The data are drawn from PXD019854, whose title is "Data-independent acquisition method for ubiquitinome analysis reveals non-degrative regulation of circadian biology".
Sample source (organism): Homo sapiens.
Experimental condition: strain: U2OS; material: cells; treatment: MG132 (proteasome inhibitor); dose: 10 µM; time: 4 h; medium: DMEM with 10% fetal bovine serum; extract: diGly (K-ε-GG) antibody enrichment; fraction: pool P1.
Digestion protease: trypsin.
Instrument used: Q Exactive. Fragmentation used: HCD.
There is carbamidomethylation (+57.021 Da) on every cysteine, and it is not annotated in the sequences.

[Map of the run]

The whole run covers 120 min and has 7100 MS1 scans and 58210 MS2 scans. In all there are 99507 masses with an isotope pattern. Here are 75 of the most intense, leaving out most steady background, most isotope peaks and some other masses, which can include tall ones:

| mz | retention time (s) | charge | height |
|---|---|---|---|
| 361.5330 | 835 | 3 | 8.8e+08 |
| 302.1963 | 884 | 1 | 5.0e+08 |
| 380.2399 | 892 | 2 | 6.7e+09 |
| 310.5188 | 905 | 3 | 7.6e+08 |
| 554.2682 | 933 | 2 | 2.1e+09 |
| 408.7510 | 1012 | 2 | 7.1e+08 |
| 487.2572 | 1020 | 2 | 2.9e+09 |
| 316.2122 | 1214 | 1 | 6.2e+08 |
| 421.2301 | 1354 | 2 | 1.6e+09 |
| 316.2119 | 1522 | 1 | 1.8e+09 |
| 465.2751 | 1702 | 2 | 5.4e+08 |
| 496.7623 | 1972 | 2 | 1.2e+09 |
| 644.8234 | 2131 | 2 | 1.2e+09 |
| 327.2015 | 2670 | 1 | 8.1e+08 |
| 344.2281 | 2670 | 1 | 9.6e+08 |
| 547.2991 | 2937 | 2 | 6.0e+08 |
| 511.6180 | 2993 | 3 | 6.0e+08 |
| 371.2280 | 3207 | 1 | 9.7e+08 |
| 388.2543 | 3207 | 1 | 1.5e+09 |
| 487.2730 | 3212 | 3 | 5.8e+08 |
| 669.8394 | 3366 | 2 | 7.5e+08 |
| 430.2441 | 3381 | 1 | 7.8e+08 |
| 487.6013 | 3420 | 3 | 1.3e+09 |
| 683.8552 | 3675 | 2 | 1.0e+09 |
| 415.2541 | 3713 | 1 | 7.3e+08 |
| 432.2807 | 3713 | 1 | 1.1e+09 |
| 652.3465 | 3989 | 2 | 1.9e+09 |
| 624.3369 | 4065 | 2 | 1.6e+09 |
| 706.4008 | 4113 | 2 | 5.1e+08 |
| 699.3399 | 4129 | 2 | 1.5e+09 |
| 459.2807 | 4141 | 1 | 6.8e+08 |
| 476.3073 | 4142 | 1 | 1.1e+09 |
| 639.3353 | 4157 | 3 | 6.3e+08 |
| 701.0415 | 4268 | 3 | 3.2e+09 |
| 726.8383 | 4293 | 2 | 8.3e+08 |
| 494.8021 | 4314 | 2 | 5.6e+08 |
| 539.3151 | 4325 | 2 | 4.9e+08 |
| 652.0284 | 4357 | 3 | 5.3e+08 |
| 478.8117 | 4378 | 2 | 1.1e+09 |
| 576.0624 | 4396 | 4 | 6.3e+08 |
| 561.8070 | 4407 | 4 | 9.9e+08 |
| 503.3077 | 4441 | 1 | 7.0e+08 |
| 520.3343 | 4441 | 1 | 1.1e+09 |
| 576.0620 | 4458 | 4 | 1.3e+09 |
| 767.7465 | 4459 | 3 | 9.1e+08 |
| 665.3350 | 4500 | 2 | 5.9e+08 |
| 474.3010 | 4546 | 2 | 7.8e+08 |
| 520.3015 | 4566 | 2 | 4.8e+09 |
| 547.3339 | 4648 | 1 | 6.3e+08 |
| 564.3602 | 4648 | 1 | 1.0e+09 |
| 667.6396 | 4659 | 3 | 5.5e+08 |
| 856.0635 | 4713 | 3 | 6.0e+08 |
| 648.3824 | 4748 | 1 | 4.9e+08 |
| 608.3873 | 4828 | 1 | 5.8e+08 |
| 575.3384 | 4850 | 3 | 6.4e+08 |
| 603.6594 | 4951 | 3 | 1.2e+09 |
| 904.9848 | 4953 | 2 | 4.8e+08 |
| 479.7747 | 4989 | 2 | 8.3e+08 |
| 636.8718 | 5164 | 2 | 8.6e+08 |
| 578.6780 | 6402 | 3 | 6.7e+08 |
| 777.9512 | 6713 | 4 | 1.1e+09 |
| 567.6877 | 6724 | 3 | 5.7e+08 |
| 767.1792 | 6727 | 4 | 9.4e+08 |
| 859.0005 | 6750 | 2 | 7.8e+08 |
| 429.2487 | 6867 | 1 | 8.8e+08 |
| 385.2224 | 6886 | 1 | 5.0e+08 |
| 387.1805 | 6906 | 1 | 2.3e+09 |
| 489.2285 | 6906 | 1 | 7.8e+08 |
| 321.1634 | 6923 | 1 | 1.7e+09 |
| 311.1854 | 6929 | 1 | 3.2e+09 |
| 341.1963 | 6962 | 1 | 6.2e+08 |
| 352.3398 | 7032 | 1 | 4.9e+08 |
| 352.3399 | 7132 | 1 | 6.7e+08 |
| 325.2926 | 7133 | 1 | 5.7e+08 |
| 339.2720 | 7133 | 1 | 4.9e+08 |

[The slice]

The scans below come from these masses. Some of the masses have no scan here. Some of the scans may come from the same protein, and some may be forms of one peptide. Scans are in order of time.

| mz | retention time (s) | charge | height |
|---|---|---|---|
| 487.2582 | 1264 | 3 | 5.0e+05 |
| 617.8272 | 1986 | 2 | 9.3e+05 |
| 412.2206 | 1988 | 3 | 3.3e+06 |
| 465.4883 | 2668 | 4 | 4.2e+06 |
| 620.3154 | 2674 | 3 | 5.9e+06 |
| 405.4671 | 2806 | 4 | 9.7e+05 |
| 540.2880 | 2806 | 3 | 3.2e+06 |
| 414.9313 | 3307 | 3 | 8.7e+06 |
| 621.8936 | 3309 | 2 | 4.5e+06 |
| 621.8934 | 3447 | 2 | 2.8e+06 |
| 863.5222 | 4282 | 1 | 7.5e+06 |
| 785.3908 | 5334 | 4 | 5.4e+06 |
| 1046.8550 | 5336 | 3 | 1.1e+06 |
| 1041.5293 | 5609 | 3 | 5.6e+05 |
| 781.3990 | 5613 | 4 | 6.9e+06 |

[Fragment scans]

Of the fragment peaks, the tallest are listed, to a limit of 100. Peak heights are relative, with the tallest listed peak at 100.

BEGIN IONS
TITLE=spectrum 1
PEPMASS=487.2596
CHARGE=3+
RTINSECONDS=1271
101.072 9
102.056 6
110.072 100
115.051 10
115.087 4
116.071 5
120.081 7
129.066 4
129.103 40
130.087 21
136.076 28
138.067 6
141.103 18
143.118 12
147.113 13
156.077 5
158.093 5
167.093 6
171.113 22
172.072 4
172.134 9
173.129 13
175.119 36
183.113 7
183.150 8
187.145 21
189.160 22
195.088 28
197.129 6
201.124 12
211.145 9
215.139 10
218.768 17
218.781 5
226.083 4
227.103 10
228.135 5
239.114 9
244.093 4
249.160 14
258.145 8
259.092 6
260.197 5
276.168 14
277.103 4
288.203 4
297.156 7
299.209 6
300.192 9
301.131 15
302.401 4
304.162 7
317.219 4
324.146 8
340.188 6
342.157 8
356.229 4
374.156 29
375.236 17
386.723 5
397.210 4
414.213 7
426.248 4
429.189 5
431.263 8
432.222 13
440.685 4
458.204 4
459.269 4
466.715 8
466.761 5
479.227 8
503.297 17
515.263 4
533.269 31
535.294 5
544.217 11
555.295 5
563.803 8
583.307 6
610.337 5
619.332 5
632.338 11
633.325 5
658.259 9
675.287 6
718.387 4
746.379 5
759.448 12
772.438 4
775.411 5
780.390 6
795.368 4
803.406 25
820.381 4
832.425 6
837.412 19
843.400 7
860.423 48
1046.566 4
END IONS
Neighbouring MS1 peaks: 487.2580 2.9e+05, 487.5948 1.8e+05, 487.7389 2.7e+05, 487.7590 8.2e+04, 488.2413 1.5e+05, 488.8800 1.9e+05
Assigned peaks: 175.119 y1 | 304.162 y2 | 432.222 y3 | 533.269 y4 | 775.411 y5 | 832.425 y6 | 1046.566 y8 | 414.213 b3 | 515.263 b4 | 158.093 y1-NH3 | 583.307 y9-H2O²⁺ | 610.337 b5-H2O | 249.160 a2 | 101.072 imm. Q | 102.056 imm. E | 110.072 imm. H | 136.076 imm. Y
Suggested sequence: LYHTLGK[+114.0429]TQER (95%)

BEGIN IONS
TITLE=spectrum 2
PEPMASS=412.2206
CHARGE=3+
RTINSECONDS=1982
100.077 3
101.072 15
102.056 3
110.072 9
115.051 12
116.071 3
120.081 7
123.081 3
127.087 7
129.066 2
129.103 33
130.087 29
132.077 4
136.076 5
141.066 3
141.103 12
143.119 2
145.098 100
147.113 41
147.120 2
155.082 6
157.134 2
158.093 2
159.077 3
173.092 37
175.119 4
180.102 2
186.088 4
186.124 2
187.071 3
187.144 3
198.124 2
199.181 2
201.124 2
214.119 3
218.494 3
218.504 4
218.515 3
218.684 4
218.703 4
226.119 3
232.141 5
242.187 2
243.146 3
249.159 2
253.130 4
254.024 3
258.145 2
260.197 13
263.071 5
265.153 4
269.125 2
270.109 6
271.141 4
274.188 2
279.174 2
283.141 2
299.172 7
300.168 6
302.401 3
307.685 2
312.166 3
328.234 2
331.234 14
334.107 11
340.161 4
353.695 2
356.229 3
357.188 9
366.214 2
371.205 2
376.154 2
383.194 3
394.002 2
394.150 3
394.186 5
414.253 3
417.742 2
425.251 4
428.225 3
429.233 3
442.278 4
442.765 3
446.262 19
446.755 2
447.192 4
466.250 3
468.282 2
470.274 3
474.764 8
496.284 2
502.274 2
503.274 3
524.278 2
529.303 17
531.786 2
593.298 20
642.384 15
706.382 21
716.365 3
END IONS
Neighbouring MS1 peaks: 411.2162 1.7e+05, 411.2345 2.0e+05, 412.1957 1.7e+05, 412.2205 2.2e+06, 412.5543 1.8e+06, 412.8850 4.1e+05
Assigned peaks: 147.113 y1 | 260.197 y2 | 331.234 y3 | 446.262 y4 | 593.298 y5 | 706.382 y6 | 353.695 y6²⁺ | 474.764 y7²⁺ | 531.786 y8²⁺ | 173.092 b2 | 129.103 y1-H2O | 130.087 y1-NH3 | 242.187 y2-H2O | 429.233 y4-NH3 | 529.303 y5-CH4SO | 642.384 y6-CH4SO | 442.765 y7-CH4SO²⁺ | 466.250 y7-NH3²⁺ | 155.082 b2-H2O | 269.125 b3-H2O | 270.109 b3-NH3 | 145.098 a2 | 158.093 int(AN-CO) | 159.077 int(DA-CO) | 186.088 int(AN) | 187.071 int(DA) | 263.071 int(M[+15.9949]D) | 328.234 int(K[+114.0429]L-CO) | 334.107 int(M[+15.9949]DA) | 356.229 int(K[+114.0429]L) | 357.188 int(NK[+114.0429]) | 376.154 int(LM[+15.9949]D) | 428.225 int(ANK[+114.0429]) | 447.192 int(LM[+15.9949]DA) | 470.274 int(NK[+114.0429]L)
Suggested sequence: TANK[+114.0429]LM[+15.9949]DALK (99%)

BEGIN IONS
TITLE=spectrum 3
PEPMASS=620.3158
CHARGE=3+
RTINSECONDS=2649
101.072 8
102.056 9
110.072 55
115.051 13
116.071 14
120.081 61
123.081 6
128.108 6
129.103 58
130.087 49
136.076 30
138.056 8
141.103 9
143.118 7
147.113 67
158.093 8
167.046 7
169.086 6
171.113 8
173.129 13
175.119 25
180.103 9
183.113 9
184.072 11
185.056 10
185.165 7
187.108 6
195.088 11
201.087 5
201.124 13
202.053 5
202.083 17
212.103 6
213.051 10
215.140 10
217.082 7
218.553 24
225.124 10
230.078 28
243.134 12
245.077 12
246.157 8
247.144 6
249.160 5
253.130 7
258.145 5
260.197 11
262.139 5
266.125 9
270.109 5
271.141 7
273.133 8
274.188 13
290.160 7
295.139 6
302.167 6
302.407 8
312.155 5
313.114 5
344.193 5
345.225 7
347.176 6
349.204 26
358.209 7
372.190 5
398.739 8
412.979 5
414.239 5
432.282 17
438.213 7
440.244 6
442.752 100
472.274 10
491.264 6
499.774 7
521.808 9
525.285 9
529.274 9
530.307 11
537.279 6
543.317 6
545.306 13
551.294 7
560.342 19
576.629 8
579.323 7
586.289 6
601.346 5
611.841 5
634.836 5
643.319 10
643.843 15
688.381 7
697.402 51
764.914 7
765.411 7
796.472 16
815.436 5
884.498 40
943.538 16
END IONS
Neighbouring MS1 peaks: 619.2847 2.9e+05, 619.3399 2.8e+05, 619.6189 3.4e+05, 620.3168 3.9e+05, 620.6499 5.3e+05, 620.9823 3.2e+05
Assigned peaks: 147.113 y1 | 260.197 y2 | 432.282 y4 | 560.342 y5 | 697.402 y6 | 349.204 y6²⁺ | 796.472 y7 | 398.739 y7²⁺ | 943.538 y8 | 472.274 y8²⁺ | 521.808 y9²⁺ | 579.323 y10²⁺ | 643.843 y11²⁺ | 764.914 y12²⁺ | 815.436 y13²⁺ | 230.078 b2 | 129.103 y1-H2O | 130.087 y1-NH3 | 543.317 y5-NH3 | 634.836 y11-H2O²⁺ | 213.051 b2-NH3 | 313.114 b3-H2O | 202.083 a2 | 414.239 int(QTAI) | 438.213 int(HQTA) | 586.289 int(K[+114.0429]EDV) | 101.072 imm. Q | 102.056 imm. E | 110.072 imm. H | 120.081 imm. F | 765.411 y12²⁺ isotope
Suggested sequence: NDTK[+114.0429]EDVFVHQTAIK (99%)

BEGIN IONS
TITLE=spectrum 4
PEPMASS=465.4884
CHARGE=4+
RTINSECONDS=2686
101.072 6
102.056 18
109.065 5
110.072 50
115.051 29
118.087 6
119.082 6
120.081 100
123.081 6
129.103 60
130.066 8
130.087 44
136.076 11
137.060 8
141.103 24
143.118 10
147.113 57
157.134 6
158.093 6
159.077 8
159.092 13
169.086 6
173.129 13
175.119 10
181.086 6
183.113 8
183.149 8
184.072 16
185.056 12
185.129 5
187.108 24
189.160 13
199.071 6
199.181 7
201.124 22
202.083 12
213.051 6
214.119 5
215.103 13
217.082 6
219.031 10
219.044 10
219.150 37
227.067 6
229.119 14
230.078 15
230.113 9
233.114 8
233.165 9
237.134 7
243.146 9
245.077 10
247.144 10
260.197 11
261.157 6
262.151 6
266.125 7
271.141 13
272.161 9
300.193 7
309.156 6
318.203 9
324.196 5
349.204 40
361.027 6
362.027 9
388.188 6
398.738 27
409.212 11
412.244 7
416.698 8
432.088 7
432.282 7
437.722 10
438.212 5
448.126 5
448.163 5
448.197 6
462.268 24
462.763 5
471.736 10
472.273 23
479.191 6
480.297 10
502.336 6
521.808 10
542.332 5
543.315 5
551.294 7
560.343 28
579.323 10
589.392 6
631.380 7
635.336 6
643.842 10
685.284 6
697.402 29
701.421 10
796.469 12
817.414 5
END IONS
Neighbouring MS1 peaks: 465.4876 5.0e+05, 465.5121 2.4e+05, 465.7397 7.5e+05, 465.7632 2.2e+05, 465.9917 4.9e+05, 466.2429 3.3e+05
Same neutral mass as scan 3, in a different charge state. Shared peaks include scan 3's y6, y6²⁺, y7, y7²⁺, y8²⁺, y9²⁺, y10²⁺ and y11²⁺.
Assigned peaks: 147.113 y1 | 260.197 y2 | 432.282 y4 | 560.343 y5 | 697.402 y6 | 349.204 y6²⁺ | 796.469 y7 | 398.738 y7²⁺ | 472.273 y8²⁺ | 521.808 y9²⁺ | 579.323 y10²⁺ | 643.842 y11²⁺ | 230.078 b2 | 129.103 y1-H2O | 130.087 y1-NH3 | 542.332 y5-H2O | 543.315 y5-NH3 | 272.161 y5-NH3²⁺ | 213.051 b2-NH3 | 685.284 b5-NH3 | 202.083 a2 | 438.212 int(HQTA) | 101.072 imm. Q | 102.056 imm. E | 110.072 imm. H | 120.081 imm. F
Suggested sequence: NDTK[+114.0429]EDVFVHQTAIK (99%)

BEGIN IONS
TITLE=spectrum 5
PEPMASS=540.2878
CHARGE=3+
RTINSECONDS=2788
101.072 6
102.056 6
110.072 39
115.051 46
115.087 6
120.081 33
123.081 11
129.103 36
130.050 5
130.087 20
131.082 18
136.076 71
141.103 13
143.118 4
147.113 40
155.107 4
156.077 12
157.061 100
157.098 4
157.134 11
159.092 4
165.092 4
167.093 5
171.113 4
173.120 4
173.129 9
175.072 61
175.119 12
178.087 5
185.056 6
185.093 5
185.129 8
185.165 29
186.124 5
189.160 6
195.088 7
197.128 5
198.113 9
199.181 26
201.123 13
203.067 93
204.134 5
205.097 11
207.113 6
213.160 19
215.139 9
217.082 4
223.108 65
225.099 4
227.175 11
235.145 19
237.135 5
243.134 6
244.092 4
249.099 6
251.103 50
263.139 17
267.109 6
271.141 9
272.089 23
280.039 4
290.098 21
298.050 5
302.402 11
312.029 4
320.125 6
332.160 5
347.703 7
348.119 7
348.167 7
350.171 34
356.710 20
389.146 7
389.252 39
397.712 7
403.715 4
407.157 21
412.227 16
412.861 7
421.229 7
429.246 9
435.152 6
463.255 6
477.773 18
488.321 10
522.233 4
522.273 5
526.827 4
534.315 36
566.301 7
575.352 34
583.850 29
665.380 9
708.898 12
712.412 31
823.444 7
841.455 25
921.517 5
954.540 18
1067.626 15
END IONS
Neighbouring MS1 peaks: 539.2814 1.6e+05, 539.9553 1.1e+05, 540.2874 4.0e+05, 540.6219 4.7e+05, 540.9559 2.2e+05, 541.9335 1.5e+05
Assigned peaks: 147.113 y1 | 389.252 y2 | 488.321 y3 | 575.352 y4 | 712.412 y5 | 356.710 y5²⁺ | 841.455 y6 | 421.229 y6²⁺ | 954.540 y7 | 477.773 y7²⁺ | 1067.626 y8 | 534.315 y8²⁺ | 583.850 y9²⁺ | 665.380 y10²⁺ | 708.898 y11²⁺ | 203.067 b2 | 290.098 b3 | 129.103 y1-H2O | 130.087 y1-NH3 | 347.703 y5-H2O²⁺ | 823.444 y6-H2O | 412.227 y6-H2O²⁺ | 185.056 b2-H2O | 272.089 b3-H2O | 435.152 b4-H2O | 175.072 a2 | 185.165 int(VL-CO) | 199.181 int(LL-CO) | 213.160 int(VL) | 215.139 int(LE-CO) | 223.108 int(SY-CO) | 225.099 int(HS) | 227.175 int(LL) | 235.145 int(YV-CO) | 243.134 int(LE) | 249.099 int(EH-H2O) | 251.103 int(SY) | 263.139 int(YV) | 267.109 int(EH) | 332.160 int(SYV-H2O) | 350.171 int(SYV) | 429.246 int(SVK[+114.0429]) | 463.255 int(SYVL) | 102.056 imm. E | 110.072 imm. H | 136.076 imm. Y
Suggested sequence: SDSYVLLEHSVK[+114.0429]K (99%)

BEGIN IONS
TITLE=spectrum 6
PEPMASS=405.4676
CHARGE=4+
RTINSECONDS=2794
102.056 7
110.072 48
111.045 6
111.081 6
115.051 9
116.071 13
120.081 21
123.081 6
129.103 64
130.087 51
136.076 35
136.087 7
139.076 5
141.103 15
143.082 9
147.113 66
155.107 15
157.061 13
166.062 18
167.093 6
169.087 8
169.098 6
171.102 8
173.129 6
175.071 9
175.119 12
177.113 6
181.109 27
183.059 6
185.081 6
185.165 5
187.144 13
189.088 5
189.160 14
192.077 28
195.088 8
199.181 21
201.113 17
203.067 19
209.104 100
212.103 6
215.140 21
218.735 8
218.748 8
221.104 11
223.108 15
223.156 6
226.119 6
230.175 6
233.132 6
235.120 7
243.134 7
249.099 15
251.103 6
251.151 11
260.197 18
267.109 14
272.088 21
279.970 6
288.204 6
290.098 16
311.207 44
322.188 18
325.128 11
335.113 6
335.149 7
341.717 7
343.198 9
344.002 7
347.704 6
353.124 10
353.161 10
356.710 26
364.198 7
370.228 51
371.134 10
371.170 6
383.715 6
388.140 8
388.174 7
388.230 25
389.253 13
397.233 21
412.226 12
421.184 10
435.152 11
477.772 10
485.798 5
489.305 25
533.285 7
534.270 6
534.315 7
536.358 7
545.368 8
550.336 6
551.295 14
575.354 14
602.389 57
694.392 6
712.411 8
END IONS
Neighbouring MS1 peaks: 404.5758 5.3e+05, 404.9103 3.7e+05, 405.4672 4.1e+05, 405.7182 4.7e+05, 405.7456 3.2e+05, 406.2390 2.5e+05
The same neutral mass as scan 5, in a different charge state and at about the same time. Shared peaks include scan 5's b3, y1, y2, y4, y5, y5²⁺, y7²⁺ and y8²⁺.
Assigned peaks: 147.113 y1 | 389.253 y2 | 575.354 y4 | 712.411 y5 | 356.710 y5²⁺ | 477.772 y7²⁺ | 534.315 y8²⁺ | 203.067 b2 | 290.098 b3 | 129.103 y1-H2O | 130.087 y1-NH3 | 347.704 y5-H2O²⁺ | 412.226 y6-H2O²⁺ | 272.088 b3-H2O | 435.152 b4-H2O | 175.071 a2 | 489.305 int(YVLL) | 102.056 imm. E | 110.072 imm. H | 136.076 imm. Y
Suggested sequence: SDSYVLLEHSVK[+114.0429]K (99%)

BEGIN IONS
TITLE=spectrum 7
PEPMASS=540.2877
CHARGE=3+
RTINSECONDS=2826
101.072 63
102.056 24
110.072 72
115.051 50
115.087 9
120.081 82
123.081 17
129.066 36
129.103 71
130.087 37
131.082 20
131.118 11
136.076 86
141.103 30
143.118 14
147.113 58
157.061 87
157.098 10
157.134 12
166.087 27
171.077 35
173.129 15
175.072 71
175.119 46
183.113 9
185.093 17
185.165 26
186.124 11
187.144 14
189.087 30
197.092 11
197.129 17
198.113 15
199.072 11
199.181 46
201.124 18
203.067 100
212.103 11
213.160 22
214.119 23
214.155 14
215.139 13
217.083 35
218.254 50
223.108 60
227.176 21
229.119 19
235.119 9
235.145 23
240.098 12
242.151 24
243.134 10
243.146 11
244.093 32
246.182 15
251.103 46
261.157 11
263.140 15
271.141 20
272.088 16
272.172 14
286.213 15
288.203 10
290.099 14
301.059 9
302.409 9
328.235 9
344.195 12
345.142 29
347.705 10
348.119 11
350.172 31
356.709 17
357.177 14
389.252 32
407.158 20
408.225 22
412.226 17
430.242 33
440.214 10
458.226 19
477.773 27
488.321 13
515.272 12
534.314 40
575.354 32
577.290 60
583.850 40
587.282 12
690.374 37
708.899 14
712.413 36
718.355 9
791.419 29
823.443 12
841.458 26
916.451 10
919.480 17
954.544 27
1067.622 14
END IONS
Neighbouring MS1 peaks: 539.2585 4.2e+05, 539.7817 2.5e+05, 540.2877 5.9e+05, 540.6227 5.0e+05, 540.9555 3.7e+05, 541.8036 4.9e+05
Same neutral mass as scan 6, at another charge. The peaks in common include scan 6's b3, y1, y2, y4, y5, y5²⁺, y7²⁺ and y8²⁺.
Assigned peaks: 147.113 y1 | 389.252 y2 | 488.321 y3 | 575.354 y4 | 712.413 y5 | 356.709 y5²⁺ | 841.458 y6 | 954.544 y7 | 477.773 y7²⁺ | 1067.622 y8 | 534.314 y8²⁺ | 583.850 y9²⁺ | 708.899 y11²⁺ | 203.067 b2 | 290.099 b3 | 129.103 y1-H2O | 130.087 y1-NH3 | 347.705 y5-H2O²⁺ | 823.443 y6-H2O | 412.226 y6-H2O²⁺ | 272.088 b3-H2O | 175.072 a2 | 350.172 int(SYV) | 102.056 imm. E | 110.072 imm. H | 136.076 imm. Y
Suggested sequence: SDSYVLLEHSVK[+114.0429]K (99%)

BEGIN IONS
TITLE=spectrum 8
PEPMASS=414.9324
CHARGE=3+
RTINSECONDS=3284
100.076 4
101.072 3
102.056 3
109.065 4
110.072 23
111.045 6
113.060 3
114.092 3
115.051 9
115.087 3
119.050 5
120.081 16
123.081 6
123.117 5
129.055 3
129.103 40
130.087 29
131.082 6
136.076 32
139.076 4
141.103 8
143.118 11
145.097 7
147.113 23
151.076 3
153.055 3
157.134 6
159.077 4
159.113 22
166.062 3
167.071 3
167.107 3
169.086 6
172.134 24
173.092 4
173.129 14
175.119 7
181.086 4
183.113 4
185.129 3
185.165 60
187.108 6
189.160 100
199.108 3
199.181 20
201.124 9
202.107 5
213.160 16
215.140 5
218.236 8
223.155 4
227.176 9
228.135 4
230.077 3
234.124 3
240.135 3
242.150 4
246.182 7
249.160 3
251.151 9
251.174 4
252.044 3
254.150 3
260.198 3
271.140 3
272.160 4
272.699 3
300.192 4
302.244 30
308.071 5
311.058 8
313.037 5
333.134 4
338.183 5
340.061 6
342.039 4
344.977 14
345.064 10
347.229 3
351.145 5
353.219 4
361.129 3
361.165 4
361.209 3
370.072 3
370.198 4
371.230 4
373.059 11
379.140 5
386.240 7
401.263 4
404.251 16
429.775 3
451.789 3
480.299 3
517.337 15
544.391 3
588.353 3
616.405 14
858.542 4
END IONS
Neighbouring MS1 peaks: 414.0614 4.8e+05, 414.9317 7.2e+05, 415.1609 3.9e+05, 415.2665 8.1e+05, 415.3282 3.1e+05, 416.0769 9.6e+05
Assigned peaks: 147.113 y1 | 246.182 y2 | 347.229 y3 | 404.251 y4 | 517.337 y5 | 616.405 y6 | 858.542 y7 | 429.775 y7²⁺ | 480.299 y8²⁺ | 213.160 b2 | 129.103 y1-H2O | 130.087 y1-NH3 | 386.240 y4-H2O | 300.192 y6-NH3²⁺ | 185.165 a2 | 254.150 int(LGT-H2O) | 272.160 int(LGT) | 371.230 int(VLGT)
Suggested sequence: VIATK[+114.0429]VLGTVK (50%) / VLATK[+114.0429]VLGTVK (50%)

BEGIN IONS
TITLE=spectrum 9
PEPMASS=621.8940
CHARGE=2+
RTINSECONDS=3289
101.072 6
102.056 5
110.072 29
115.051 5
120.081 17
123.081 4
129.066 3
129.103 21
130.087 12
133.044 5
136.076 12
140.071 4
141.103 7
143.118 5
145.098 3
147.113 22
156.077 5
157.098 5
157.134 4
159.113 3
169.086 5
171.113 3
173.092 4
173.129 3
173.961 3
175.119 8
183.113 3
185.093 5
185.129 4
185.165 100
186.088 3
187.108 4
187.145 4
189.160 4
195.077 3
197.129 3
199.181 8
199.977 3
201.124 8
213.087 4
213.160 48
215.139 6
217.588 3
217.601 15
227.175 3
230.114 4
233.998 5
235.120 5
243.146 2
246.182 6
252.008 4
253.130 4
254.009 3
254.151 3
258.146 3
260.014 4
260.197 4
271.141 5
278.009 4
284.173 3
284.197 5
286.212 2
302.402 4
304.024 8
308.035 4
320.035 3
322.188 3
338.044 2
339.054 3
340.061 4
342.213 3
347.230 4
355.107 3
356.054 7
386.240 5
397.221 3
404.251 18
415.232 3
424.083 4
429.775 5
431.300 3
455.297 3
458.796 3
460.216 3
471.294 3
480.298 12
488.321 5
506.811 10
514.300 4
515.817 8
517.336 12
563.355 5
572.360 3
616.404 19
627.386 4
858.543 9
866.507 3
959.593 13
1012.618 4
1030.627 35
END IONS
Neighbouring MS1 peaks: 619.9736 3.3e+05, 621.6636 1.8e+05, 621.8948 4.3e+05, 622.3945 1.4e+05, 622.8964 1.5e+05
Assigned peaks: 147.113 y1 | 246.182 y2 | 347.230 y3 | 404.251 y4 | 517.336 y5 | 616.404 y6 | 858.543 y7 | 429.775 y7²⁺ | 959.593 y8 | 480.298 y8²⁺ | 1030.627 y9 | 515.817 y9²⁺ | 572.360 y10²⁺ | 213.160 b2 | 284.197 b3 | 627.386 b5 | 129.103 y1-H2O | 130.087 y1-NH3 | 386.240 y4-H2O | 471.294 y8-H2O²⁺ | 1012.618 y9-H2O | 506.811 y9-H2O²⁺ | 563.355 y10-H2O²⁺ | 185.165 a2 | 143.118 int(LG-CO) | 145.098 int(AT-CO) | 157.134 int(IA-CO) | 171.113 int(LG) | 173.092 int(AT) | 173.129 int(TV-CO) | 183.113 int(TV-H2O) | 185.129 int(IA) | 201.124 int(TV) | 258.146 int(GTV) | 342.213 int(K[+114.0429]V) | 397.221 int(ATK[+114.0429]-H2O) | 415.232 int(ATK[+114.0429]) | 455.297 int(K[+114.0429]VL) | 514.300 int(ATK[+114.0429]V)
Suggested sequence: VIATK[+114.0429]VLGTVK (50%) / VLATK[+114.0429]VLGTVK (50%)

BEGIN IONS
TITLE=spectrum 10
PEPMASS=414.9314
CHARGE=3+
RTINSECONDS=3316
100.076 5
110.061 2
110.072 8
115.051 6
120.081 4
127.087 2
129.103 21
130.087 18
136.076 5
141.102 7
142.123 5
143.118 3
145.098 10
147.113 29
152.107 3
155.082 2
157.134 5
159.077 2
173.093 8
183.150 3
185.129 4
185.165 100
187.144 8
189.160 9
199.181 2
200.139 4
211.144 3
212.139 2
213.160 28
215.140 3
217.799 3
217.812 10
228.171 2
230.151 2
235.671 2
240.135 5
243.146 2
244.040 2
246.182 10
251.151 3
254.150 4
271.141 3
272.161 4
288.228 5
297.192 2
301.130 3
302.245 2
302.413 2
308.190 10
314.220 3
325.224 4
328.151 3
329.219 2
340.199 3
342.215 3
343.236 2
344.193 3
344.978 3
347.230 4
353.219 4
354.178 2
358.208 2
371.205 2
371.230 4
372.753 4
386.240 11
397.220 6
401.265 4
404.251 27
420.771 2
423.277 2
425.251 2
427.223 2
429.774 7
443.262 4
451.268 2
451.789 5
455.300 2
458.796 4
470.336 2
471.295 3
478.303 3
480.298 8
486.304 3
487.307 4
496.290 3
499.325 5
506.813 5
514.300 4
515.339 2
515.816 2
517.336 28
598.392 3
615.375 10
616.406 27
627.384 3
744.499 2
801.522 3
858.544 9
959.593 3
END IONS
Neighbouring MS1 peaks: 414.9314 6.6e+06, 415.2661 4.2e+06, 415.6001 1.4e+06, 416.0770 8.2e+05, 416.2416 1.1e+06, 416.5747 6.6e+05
Assigned peaks: 147.113 y1 | 246.182 y2 | 347.230 y3 | 404.251 y4 | 517.336 y5 | 616.406 y6 | 858.544 y7 | 429.774 y7²⁺ | 959.593 y8 | 480.298 y8²⁺ | 515.816 y9²⁺ | 213.160 b2 | 627.384 b5 | 129.103 y1-H2O | 130.087 y1-NH3 | 228.171 y2-H2O | 329.219 y3-H2O | 386.240 y4-H2O | 499.325 y5-H2O | 598.392 y6-H2O | 420.771 y7-H2O²⁺ | 471.295 y8-H2O²⁺ | 506.813 y9-H2O²⁺ | 185.165 a2 | 145.098 int(AT-CO) | 155.082 int(AT-H2O) | 157.134 int(IA-CO) | 159.077 int(GT) | 173.093 int(AT) | 185.129 int(IA) | 254.150 int(LGT-H2O) | 272.161 int(LGT) | 314.220 int(K[+114.0429]V-CO) | 342.215 int(K[+114.0429]V) | 344.193 int(TK[+114.0429]) | 371.230 int(VLGT) | 425.251 int(TK[+114.0429]V-H2O) | 443.262 int(TK[+114.0429]V) | 455.300 int(K[+114.0429]VL) | 514.300 int(ATK[+114.0429]V)
Suggested sequence: VIATK[+114.0429]VLGTVK (50%) / VLATK[+114.0429]VLGTVK (50%)

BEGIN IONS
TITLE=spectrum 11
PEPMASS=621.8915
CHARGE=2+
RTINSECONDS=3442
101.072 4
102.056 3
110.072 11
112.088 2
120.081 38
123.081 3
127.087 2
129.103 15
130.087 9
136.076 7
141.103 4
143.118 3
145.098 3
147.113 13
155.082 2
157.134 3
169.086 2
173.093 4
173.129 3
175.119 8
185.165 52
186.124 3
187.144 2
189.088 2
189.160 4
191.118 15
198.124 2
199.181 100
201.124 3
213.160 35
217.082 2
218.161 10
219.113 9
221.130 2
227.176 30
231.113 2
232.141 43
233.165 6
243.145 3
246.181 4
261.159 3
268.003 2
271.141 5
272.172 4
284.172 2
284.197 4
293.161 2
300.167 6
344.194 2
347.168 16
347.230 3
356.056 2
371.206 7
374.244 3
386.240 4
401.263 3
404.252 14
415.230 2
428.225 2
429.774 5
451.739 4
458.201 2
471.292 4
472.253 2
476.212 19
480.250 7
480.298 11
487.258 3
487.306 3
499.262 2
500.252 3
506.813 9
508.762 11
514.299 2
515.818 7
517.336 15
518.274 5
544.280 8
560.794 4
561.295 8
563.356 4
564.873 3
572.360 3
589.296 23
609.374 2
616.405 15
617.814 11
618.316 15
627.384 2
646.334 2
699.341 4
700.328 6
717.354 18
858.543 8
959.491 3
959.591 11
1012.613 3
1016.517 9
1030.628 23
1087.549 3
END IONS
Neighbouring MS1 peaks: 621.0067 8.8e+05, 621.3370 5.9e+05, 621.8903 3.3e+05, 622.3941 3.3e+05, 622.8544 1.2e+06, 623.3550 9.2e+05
Assigned peaks: 147.113 y1 | 246.181 y2 | 347.230 y3 | 404.252 y4 | 517.336 y5 | 616.405 y6 | 858.543 y7 | 429.774 y7²⁺ | 959.591 y8 | 480.298 y8²⁺ | 1030.628 y9 | 515.818 y9²⁺ | 572.360 y10²⁺ | 213.160 b2 | 284.197 b3 | 627.384 b5 | 129.103 y1-H2O | 130.087 y1-NH3 | 386.240 y4-H2O | 471.292 y8-H2O²⁺ | 1012.613 y9-H2O | 506.813 y9-H2O²⁺ | 563.356 y10-H2O²⁺ | 609.374 b5-H2O | 185.165 a2 | 415.230 int(ATK[+114.0429]) | 514.299 int(ATK[+114.0429]V)
Suggested sequence: VIATK[+114.0429]VLGTVK (50%) / VLATK[+114.0429]VLGTVK (50%)

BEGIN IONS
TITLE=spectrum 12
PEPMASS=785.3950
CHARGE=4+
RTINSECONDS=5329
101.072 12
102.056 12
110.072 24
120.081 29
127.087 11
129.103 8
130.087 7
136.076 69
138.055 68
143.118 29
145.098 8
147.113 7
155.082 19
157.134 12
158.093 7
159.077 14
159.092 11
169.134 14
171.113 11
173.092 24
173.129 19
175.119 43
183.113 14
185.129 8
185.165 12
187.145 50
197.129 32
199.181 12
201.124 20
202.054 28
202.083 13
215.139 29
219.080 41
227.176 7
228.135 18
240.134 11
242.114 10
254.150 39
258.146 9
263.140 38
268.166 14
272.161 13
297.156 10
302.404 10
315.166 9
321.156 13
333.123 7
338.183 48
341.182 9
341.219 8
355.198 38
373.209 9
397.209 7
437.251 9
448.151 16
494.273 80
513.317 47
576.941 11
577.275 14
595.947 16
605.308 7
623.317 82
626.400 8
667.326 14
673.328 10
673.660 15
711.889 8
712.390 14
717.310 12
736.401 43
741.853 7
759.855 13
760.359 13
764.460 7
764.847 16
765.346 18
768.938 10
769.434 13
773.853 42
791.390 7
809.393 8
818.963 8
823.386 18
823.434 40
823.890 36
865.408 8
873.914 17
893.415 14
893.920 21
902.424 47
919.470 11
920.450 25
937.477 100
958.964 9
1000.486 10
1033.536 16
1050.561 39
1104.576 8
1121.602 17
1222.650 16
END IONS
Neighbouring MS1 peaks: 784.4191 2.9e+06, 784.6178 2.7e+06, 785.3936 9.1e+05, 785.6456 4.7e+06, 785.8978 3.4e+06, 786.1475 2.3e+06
Assigned peaks: 175.119 y1 | 338.183 y2 | 437.251 y3 | 494.273 y4 | 623.317 y5 | 736.401 y6 | 823.434 y7 | 937.477 y8 | 1050.561 y9 | 1121.602 y10 | 1222.650 y11 | 219.080 b2 | 333.123 b3 | 448.151 b4 | 717.310 b12²⁺ | 773.853 b13²⁺ | 823.386 b14²⁺ | 873.914 b15²⁺ | 902.424 b16²⁺ | 958.964 b17²⁺ | 673.328 b18³⁺ | 158.093 y1-NH3 | 321.156 y2-NH3 | 605.308 y5-H2O | 919.470 y8-H2O | 920.450 y8-NH3 | 1033.536 y9-NH3 | 1104.576 y10-NH3 | 155.082 b2-CH4SO | 764.847 b13-H2O²⁺ | 765.346 b13-NH3²⁺ | 893.415 b16-H2O²⁺ | 1000.486 b18-H2O²⁺ | 143.118 int(GI-CO) | 145.098 int(TA-CO) | 157.134 int(LA-CO) | 159.077 int(TG) | 171.113 int(GI) | 173.092 int(TA) | 173.129 int(SL-CO) | 183.113 int(SL-H2O) | 185.129 int(LA) | 187.145 int(IT-CO) | 197.129 int(IT-H2O) | 201.124 int(SL) | 202.083 int(NS) | 215.139 int(IT) | 228.135 int(LN) | 240.134 int(VTG-H2O) | 254.150 int(TGI-H2O) | 258.146 int(VTG) | 263.140 int(VY) | 272.161 int(TGI) | 297.156 int(LNS-H2O) | 315.166 int(LNS) | 373.209 int(TGIT) | 102.056 imm. E | 110.072 imm. H | 136.076 imm. Y | 673.660 b18³⁺ isotope | 823.890 b14²⁺ isotope | 893.920 b16-H2O²⁺ isotope
Suggested sequence: AM[+15.9949]NDGK[+114.0429]YHLADSLVTGITALNSIEGVYR (99%)

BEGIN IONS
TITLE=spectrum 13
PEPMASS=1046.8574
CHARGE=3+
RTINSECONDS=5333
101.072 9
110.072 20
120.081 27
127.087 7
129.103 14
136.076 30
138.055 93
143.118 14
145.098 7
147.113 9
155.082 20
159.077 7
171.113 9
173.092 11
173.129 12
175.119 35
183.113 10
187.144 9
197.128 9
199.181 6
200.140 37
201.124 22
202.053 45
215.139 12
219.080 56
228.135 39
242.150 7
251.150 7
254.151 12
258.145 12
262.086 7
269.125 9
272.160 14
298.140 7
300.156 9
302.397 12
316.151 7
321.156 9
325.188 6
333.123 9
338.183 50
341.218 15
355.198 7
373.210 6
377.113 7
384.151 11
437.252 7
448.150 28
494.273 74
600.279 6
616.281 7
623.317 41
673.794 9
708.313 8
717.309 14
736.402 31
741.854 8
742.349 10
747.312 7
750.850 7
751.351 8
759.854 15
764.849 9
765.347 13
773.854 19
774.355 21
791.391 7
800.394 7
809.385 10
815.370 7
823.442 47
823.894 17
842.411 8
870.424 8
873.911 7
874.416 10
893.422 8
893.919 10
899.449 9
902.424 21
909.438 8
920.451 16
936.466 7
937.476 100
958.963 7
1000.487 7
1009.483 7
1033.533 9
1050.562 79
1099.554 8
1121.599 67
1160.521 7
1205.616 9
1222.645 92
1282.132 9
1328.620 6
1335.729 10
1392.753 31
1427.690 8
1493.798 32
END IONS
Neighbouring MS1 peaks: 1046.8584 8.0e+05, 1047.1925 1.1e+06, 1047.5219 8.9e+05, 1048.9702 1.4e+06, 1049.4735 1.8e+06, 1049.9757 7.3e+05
Same neutral mass as scan 12, at another charge and at about the same time. Recurring here: that scan's y3, y4, y5, y6, y8, y9, y10 and y11.
Assigned peaks: 175.119 y1 | 338.183 y2 | 437.252 y3 | 494.273 y4 | 623.317 y5 | 736.402 y6 | 937.476 y8 | 1050.562 y9 | 1121.599 y10 | 1222.645 y11 | 1335.729 y12 | 1392.753 y13 | 1493.798 y14 | 219.080 b2 | 333.123 b3 | 448.150 b4 | 747.312 b6 | 1160.521 b9 | 616.281 b10²⁺ | 673.794 b11²⁺ | 717.309 b12²⁺ | 773.854 b13²⁺ | 873.911 b15²⁺ | 902.424 b16²⁺ | 958.963 b17²⁺ | 1009.483 b18²⁺ | 321.156 y2-NH3 | 920.451 y8-NH3 | 1033.533 y9-NH3 | 1205.616 y11-NH3 | 155.082 b2-CH4SO | 269.125 b3-CH4SO | 384.151 b4-CH4SO | 708.313 b12-H2O²⁺ | 764.849 b13-H2O²⁺ | 765.347 b13-NH3²⁺ | 893.422 b16-H2O²⁺ | 1000.487 b18-H2O²⁺ | 143.118 int(GI-CO) | 145.098 int(TA-CO) | 159.077 int(TG) | 171.113 int(GI) | 173.092 int(TA) | 173.129 int(SL-CO) | 183.113 int(SL-H2O) | 187.144 int(IT-CO) | 197.128 int(IT-H2O) | 200.140 int(LN-CO) | 201.124 int(SL) | 215.139 int(IT) | 228.135 int(LN) | 251.150 int(HL) | 254.151 int(TGI-H2O) | 258.145 int(VTG) | 262.086 int(M[+15.9949]N) | 272.160 int(TGI) | 298.140 int(DSL-H2O) | 300.156 int(LAD) | 316.151 int(DSL) | 373.210 int(TGIT) | 377.113 int(M[+15.9949]ND) | 110.072 imm. H | 136.076 imm. Y | 774.355 b13²⁺ isotope | 874.416 b15²⁺ isotope | 893.919 b16-H2O²⁺ isotope
Suggested sequence: AM[+15.9949]NDGK[+114.0429]YHLADSLVTGITALNSIEGVYR (99%)

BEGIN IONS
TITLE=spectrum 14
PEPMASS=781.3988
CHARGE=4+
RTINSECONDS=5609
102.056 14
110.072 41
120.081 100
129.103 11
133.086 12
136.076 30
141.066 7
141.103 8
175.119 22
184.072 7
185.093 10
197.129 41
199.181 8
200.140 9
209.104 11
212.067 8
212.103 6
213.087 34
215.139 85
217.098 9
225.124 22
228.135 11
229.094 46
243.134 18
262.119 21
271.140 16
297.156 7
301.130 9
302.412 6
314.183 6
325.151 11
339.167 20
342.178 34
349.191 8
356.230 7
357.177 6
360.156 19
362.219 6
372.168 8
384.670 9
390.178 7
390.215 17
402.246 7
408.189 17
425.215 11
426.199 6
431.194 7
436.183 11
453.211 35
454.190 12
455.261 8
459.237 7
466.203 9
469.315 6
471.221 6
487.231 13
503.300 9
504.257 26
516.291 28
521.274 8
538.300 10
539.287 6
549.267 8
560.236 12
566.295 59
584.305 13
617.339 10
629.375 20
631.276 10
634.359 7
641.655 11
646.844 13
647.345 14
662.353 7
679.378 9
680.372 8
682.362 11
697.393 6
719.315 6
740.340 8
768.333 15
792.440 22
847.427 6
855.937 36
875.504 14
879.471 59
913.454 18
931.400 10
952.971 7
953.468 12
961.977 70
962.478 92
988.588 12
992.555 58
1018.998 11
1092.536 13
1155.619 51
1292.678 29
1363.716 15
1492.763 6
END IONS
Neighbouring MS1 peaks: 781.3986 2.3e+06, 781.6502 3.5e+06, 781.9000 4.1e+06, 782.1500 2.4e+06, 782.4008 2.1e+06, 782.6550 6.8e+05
Assigned peaks: 175.119 y1 | 402.246 y3 | 516.291 y4 | 629.375 y5 | 792.440 y6 | 879.471 y7 | 992.555 y8 | 1155.619 y9 | 1292.678 y10 | 646.844 y10²⁺ | 1363.716 y11 | 682.362 y11²⁺ | 1492.763 y12 | 855.937 y14²⁺ | 913.454 y15²⁺ | 961.977 y16²⁺ | 641.655 y16³⁺ | 1018.998 y17²⁺ | 1092.536 y18²⁺ | 243.134 b2 | 357.177 b3 | 471.221 b4 | 584.305 b5 | 697.393 b6 | 847.427 y14-NH3²⁺ | 952.971 y16-H2O²⁺ | 953.468 y16-NH3²⁺ | 225.124 b2-H2O | 339.167 b3-H2O | 453.211 b4-H2O | 454.190 b4-NH3 | 566.295 b5-H2O | 679.378 b6-H2O | 102.056 a1 | 215.139 a2 | 185.093 int(PD-CO) | 200.140 int(LN-CO) | 209.104 int(AH) | 212.103 int(NP) | 213.087 int(PD) | 228.135 int(LN) | 229.094 int(NN) | 262.119 int(FN) | 301.130 int(HY) | 342.178 int(LNN) | 356.230 int(LK[+114.0429]) | 360.156 int(PDF) | 362.219 int(K[+114.0429]F-CO) | 372.168 int(AHY) | 390.215 int(K[+114.0429]F) | 431.194 int(PDFA) | 455.261 int(LNNL) | 469.315 int(LLK[+114.0429]) | 503.300 int(LK[+114.0429]F) | 504.257 int(K[+114.0429]FN) | 560.236 int(PDFAE) | 617.339 int(LK[+114.0429]FN) | 631.276 int(PDFAEA) | 110.072 imm. H | 120.081 imm. F | 136.076 imm. Y | 647.345 y10²⁺ isotope | 962.478 y16²⁺ isotope
Suggested sequence: ELNNLLK[+114.0429]FNPDFAEAHYLSYLNNLR (99%)

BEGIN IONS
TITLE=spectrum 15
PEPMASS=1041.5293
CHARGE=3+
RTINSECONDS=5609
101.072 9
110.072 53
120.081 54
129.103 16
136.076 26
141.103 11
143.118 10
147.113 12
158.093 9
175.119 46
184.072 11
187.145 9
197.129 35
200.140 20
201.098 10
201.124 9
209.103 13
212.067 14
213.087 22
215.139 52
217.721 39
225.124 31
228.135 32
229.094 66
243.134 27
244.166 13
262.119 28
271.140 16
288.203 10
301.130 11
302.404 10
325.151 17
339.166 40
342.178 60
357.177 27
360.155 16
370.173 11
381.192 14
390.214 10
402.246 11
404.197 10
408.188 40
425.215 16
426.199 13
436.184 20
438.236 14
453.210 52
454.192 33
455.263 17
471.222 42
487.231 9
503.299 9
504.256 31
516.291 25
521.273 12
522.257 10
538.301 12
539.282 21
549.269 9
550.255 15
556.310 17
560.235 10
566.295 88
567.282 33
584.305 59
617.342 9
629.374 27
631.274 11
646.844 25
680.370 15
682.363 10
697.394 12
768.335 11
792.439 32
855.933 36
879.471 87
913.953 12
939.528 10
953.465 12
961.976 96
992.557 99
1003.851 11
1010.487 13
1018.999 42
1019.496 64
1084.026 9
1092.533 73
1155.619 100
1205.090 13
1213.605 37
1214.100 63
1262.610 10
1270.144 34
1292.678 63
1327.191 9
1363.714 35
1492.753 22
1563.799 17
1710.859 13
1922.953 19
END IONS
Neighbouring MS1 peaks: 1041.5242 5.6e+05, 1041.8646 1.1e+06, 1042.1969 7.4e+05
The same neutral mass as scan 14, at another charge and at about the same time. Shared peaks include scan 14's y10²⁺, y11, y11²⁺, y12, y14²⁺, y16²⁺, y17²⁺ and y18²⁺.
Assigned peaks: 175.119 y1 | 288.203 y2 | 402.246 y3 | 516.291 y4 | 629.374 y5 | 792.439 y6 | 879.471 y7 | 992.557 y8 | 1155.619 y9 | 1292.678 y10 | 646.844 y10²⁺ | 1363.714 y11 | 682.363 y11²⁺ | 1492.753 y12 | 1563.799 y13 | 1710.859 y14 | 855.933 y14²⁺ | 1922.953 y16 | 961.976 y16²⁺ | 1018.999 y17²⁺ | 1092.533 y18²⁺ | 1213.605 y19²⁺ | 1270.144 y20²⁺ | 243.134 b2 | 357.177 b3 | 471.222 b4 | 584.305 b5 | 697.394 b6 | 939.528 b7 | 158.093 y1-NH3 | 953.465 y16-NH3²⁺ | 1010.487 y17-NH3²⁺ | 1084.026 y18-NH3²⁺ | 1205.090 y19-NH3²⁺ | 225.124 b2-H2O | 339.166 b3-H2O | 453.210 b4-H2O | 454.192 b4-NH3 | 566.295 b5-H2O | 567.282 b5-NH3 | 680.370 b6-NH3 | 215.139 a2 | 556.310 a5 | 200.140 int(LN-CO) | 201.098 int(NN-CO) | 201.124 int(LS) | 209.103 int(AH) | 213.087 int(PD) | 228.135 int(LN) | 229.094 int(NN) | 262.119 int(FN) | 301.130 int(HY) | 342.178 int(LNN) | 360.155 int(PDF) | 390.214 int(K[+114.0429]F) | 455.263 int(LNNL) | 503.299 int(LK[+114.0429]F) | 504.256 int(K[+114.0429]FN) | 560.235 int(PDFAE) | 617.342 int(LK[+114.0429]FN) | 631.274 int(PDFAEA) | 110.072 imm. H | 120.081 imm. F | 136.076 imm. Y | 1019.496 y17²⁺ isotope | 1214.100 y19²⁺ isotope
Suggested sequence: ELNNLLK[+114.0429]FNPDFAEAHYLSYLNNLR (99%)

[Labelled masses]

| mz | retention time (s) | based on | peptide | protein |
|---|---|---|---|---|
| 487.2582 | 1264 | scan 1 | LYHTLGK[+114.0429]TQER | ANAPC5 |
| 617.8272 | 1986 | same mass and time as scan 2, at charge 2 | TANK[+114.0429]LM[+15.9949]DALK | ANAPC5 |
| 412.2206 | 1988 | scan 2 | TANK[+114.0429]LM[+15.9949]DALK | ANAPC5 |
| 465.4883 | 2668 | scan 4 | NDTK[+114.0429]EDVFVHQTAIK | YBX1 (or a close relative) |
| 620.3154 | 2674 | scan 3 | NDTK[+114.0429]EDVFVHQTAIK | YBX1 (or a close relative) |
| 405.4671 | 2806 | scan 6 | SDSYVLLEHSVK[+114.0429]K | ANAPC5 |
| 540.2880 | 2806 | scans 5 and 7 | SDSYVLLEHSVK[+114.0429]K | ANAPC5 |
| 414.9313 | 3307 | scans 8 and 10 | VIATK[+114.0429]VLGTVK (I or L uncertain) | YBX1 (or a close relative) |
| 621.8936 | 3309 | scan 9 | VIATK[+114.0429]VLGTVK (I or L uncertain) | YBX1 (or a close relative) |
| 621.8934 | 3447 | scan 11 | VIATK[+114.0429]VLGTVK (I or L uncertain) | YBX1 (or a close relative) |
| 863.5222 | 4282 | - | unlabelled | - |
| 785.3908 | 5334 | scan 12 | AM[+15.9949]NDGK[+114.0429]YHLADSLVTGITALNSIEGVYR | ANAPC5 |
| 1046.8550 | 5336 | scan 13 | AM[+15.9949]NDGK[+114.0429]YHLADSLVTGITALNSIEGVYR | ANAPC5 |
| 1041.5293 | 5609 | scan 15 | ELNNLLK[+114.0429]FNPDFAEAHYLSYLNNLR | ANAPC5 |
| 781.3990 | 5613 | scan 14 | ELNNLLK[+114.0429]FNPDFAEAHYLSYLNNLR | ANAPC5 |

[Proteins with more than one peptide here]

- Scans 1, 2, 5, 6, 7, 12, 13, 14 and 15: 5 peptides of Anaphase-promoting complex subunit 5 (ANAPC5, Q9UJX4). These scans cover residues 239-263, 355-367, 394-403, 519-546 and 720-730 of its 755 residues.
- Scans 3, 4, 8, 9, 10 and 11: 2 peptides of Y-box-binding protein 1 (YBX1, P67809). These scans cover residues 54-64 and 78-92 of its 324 residues. Each could also come from a close relative.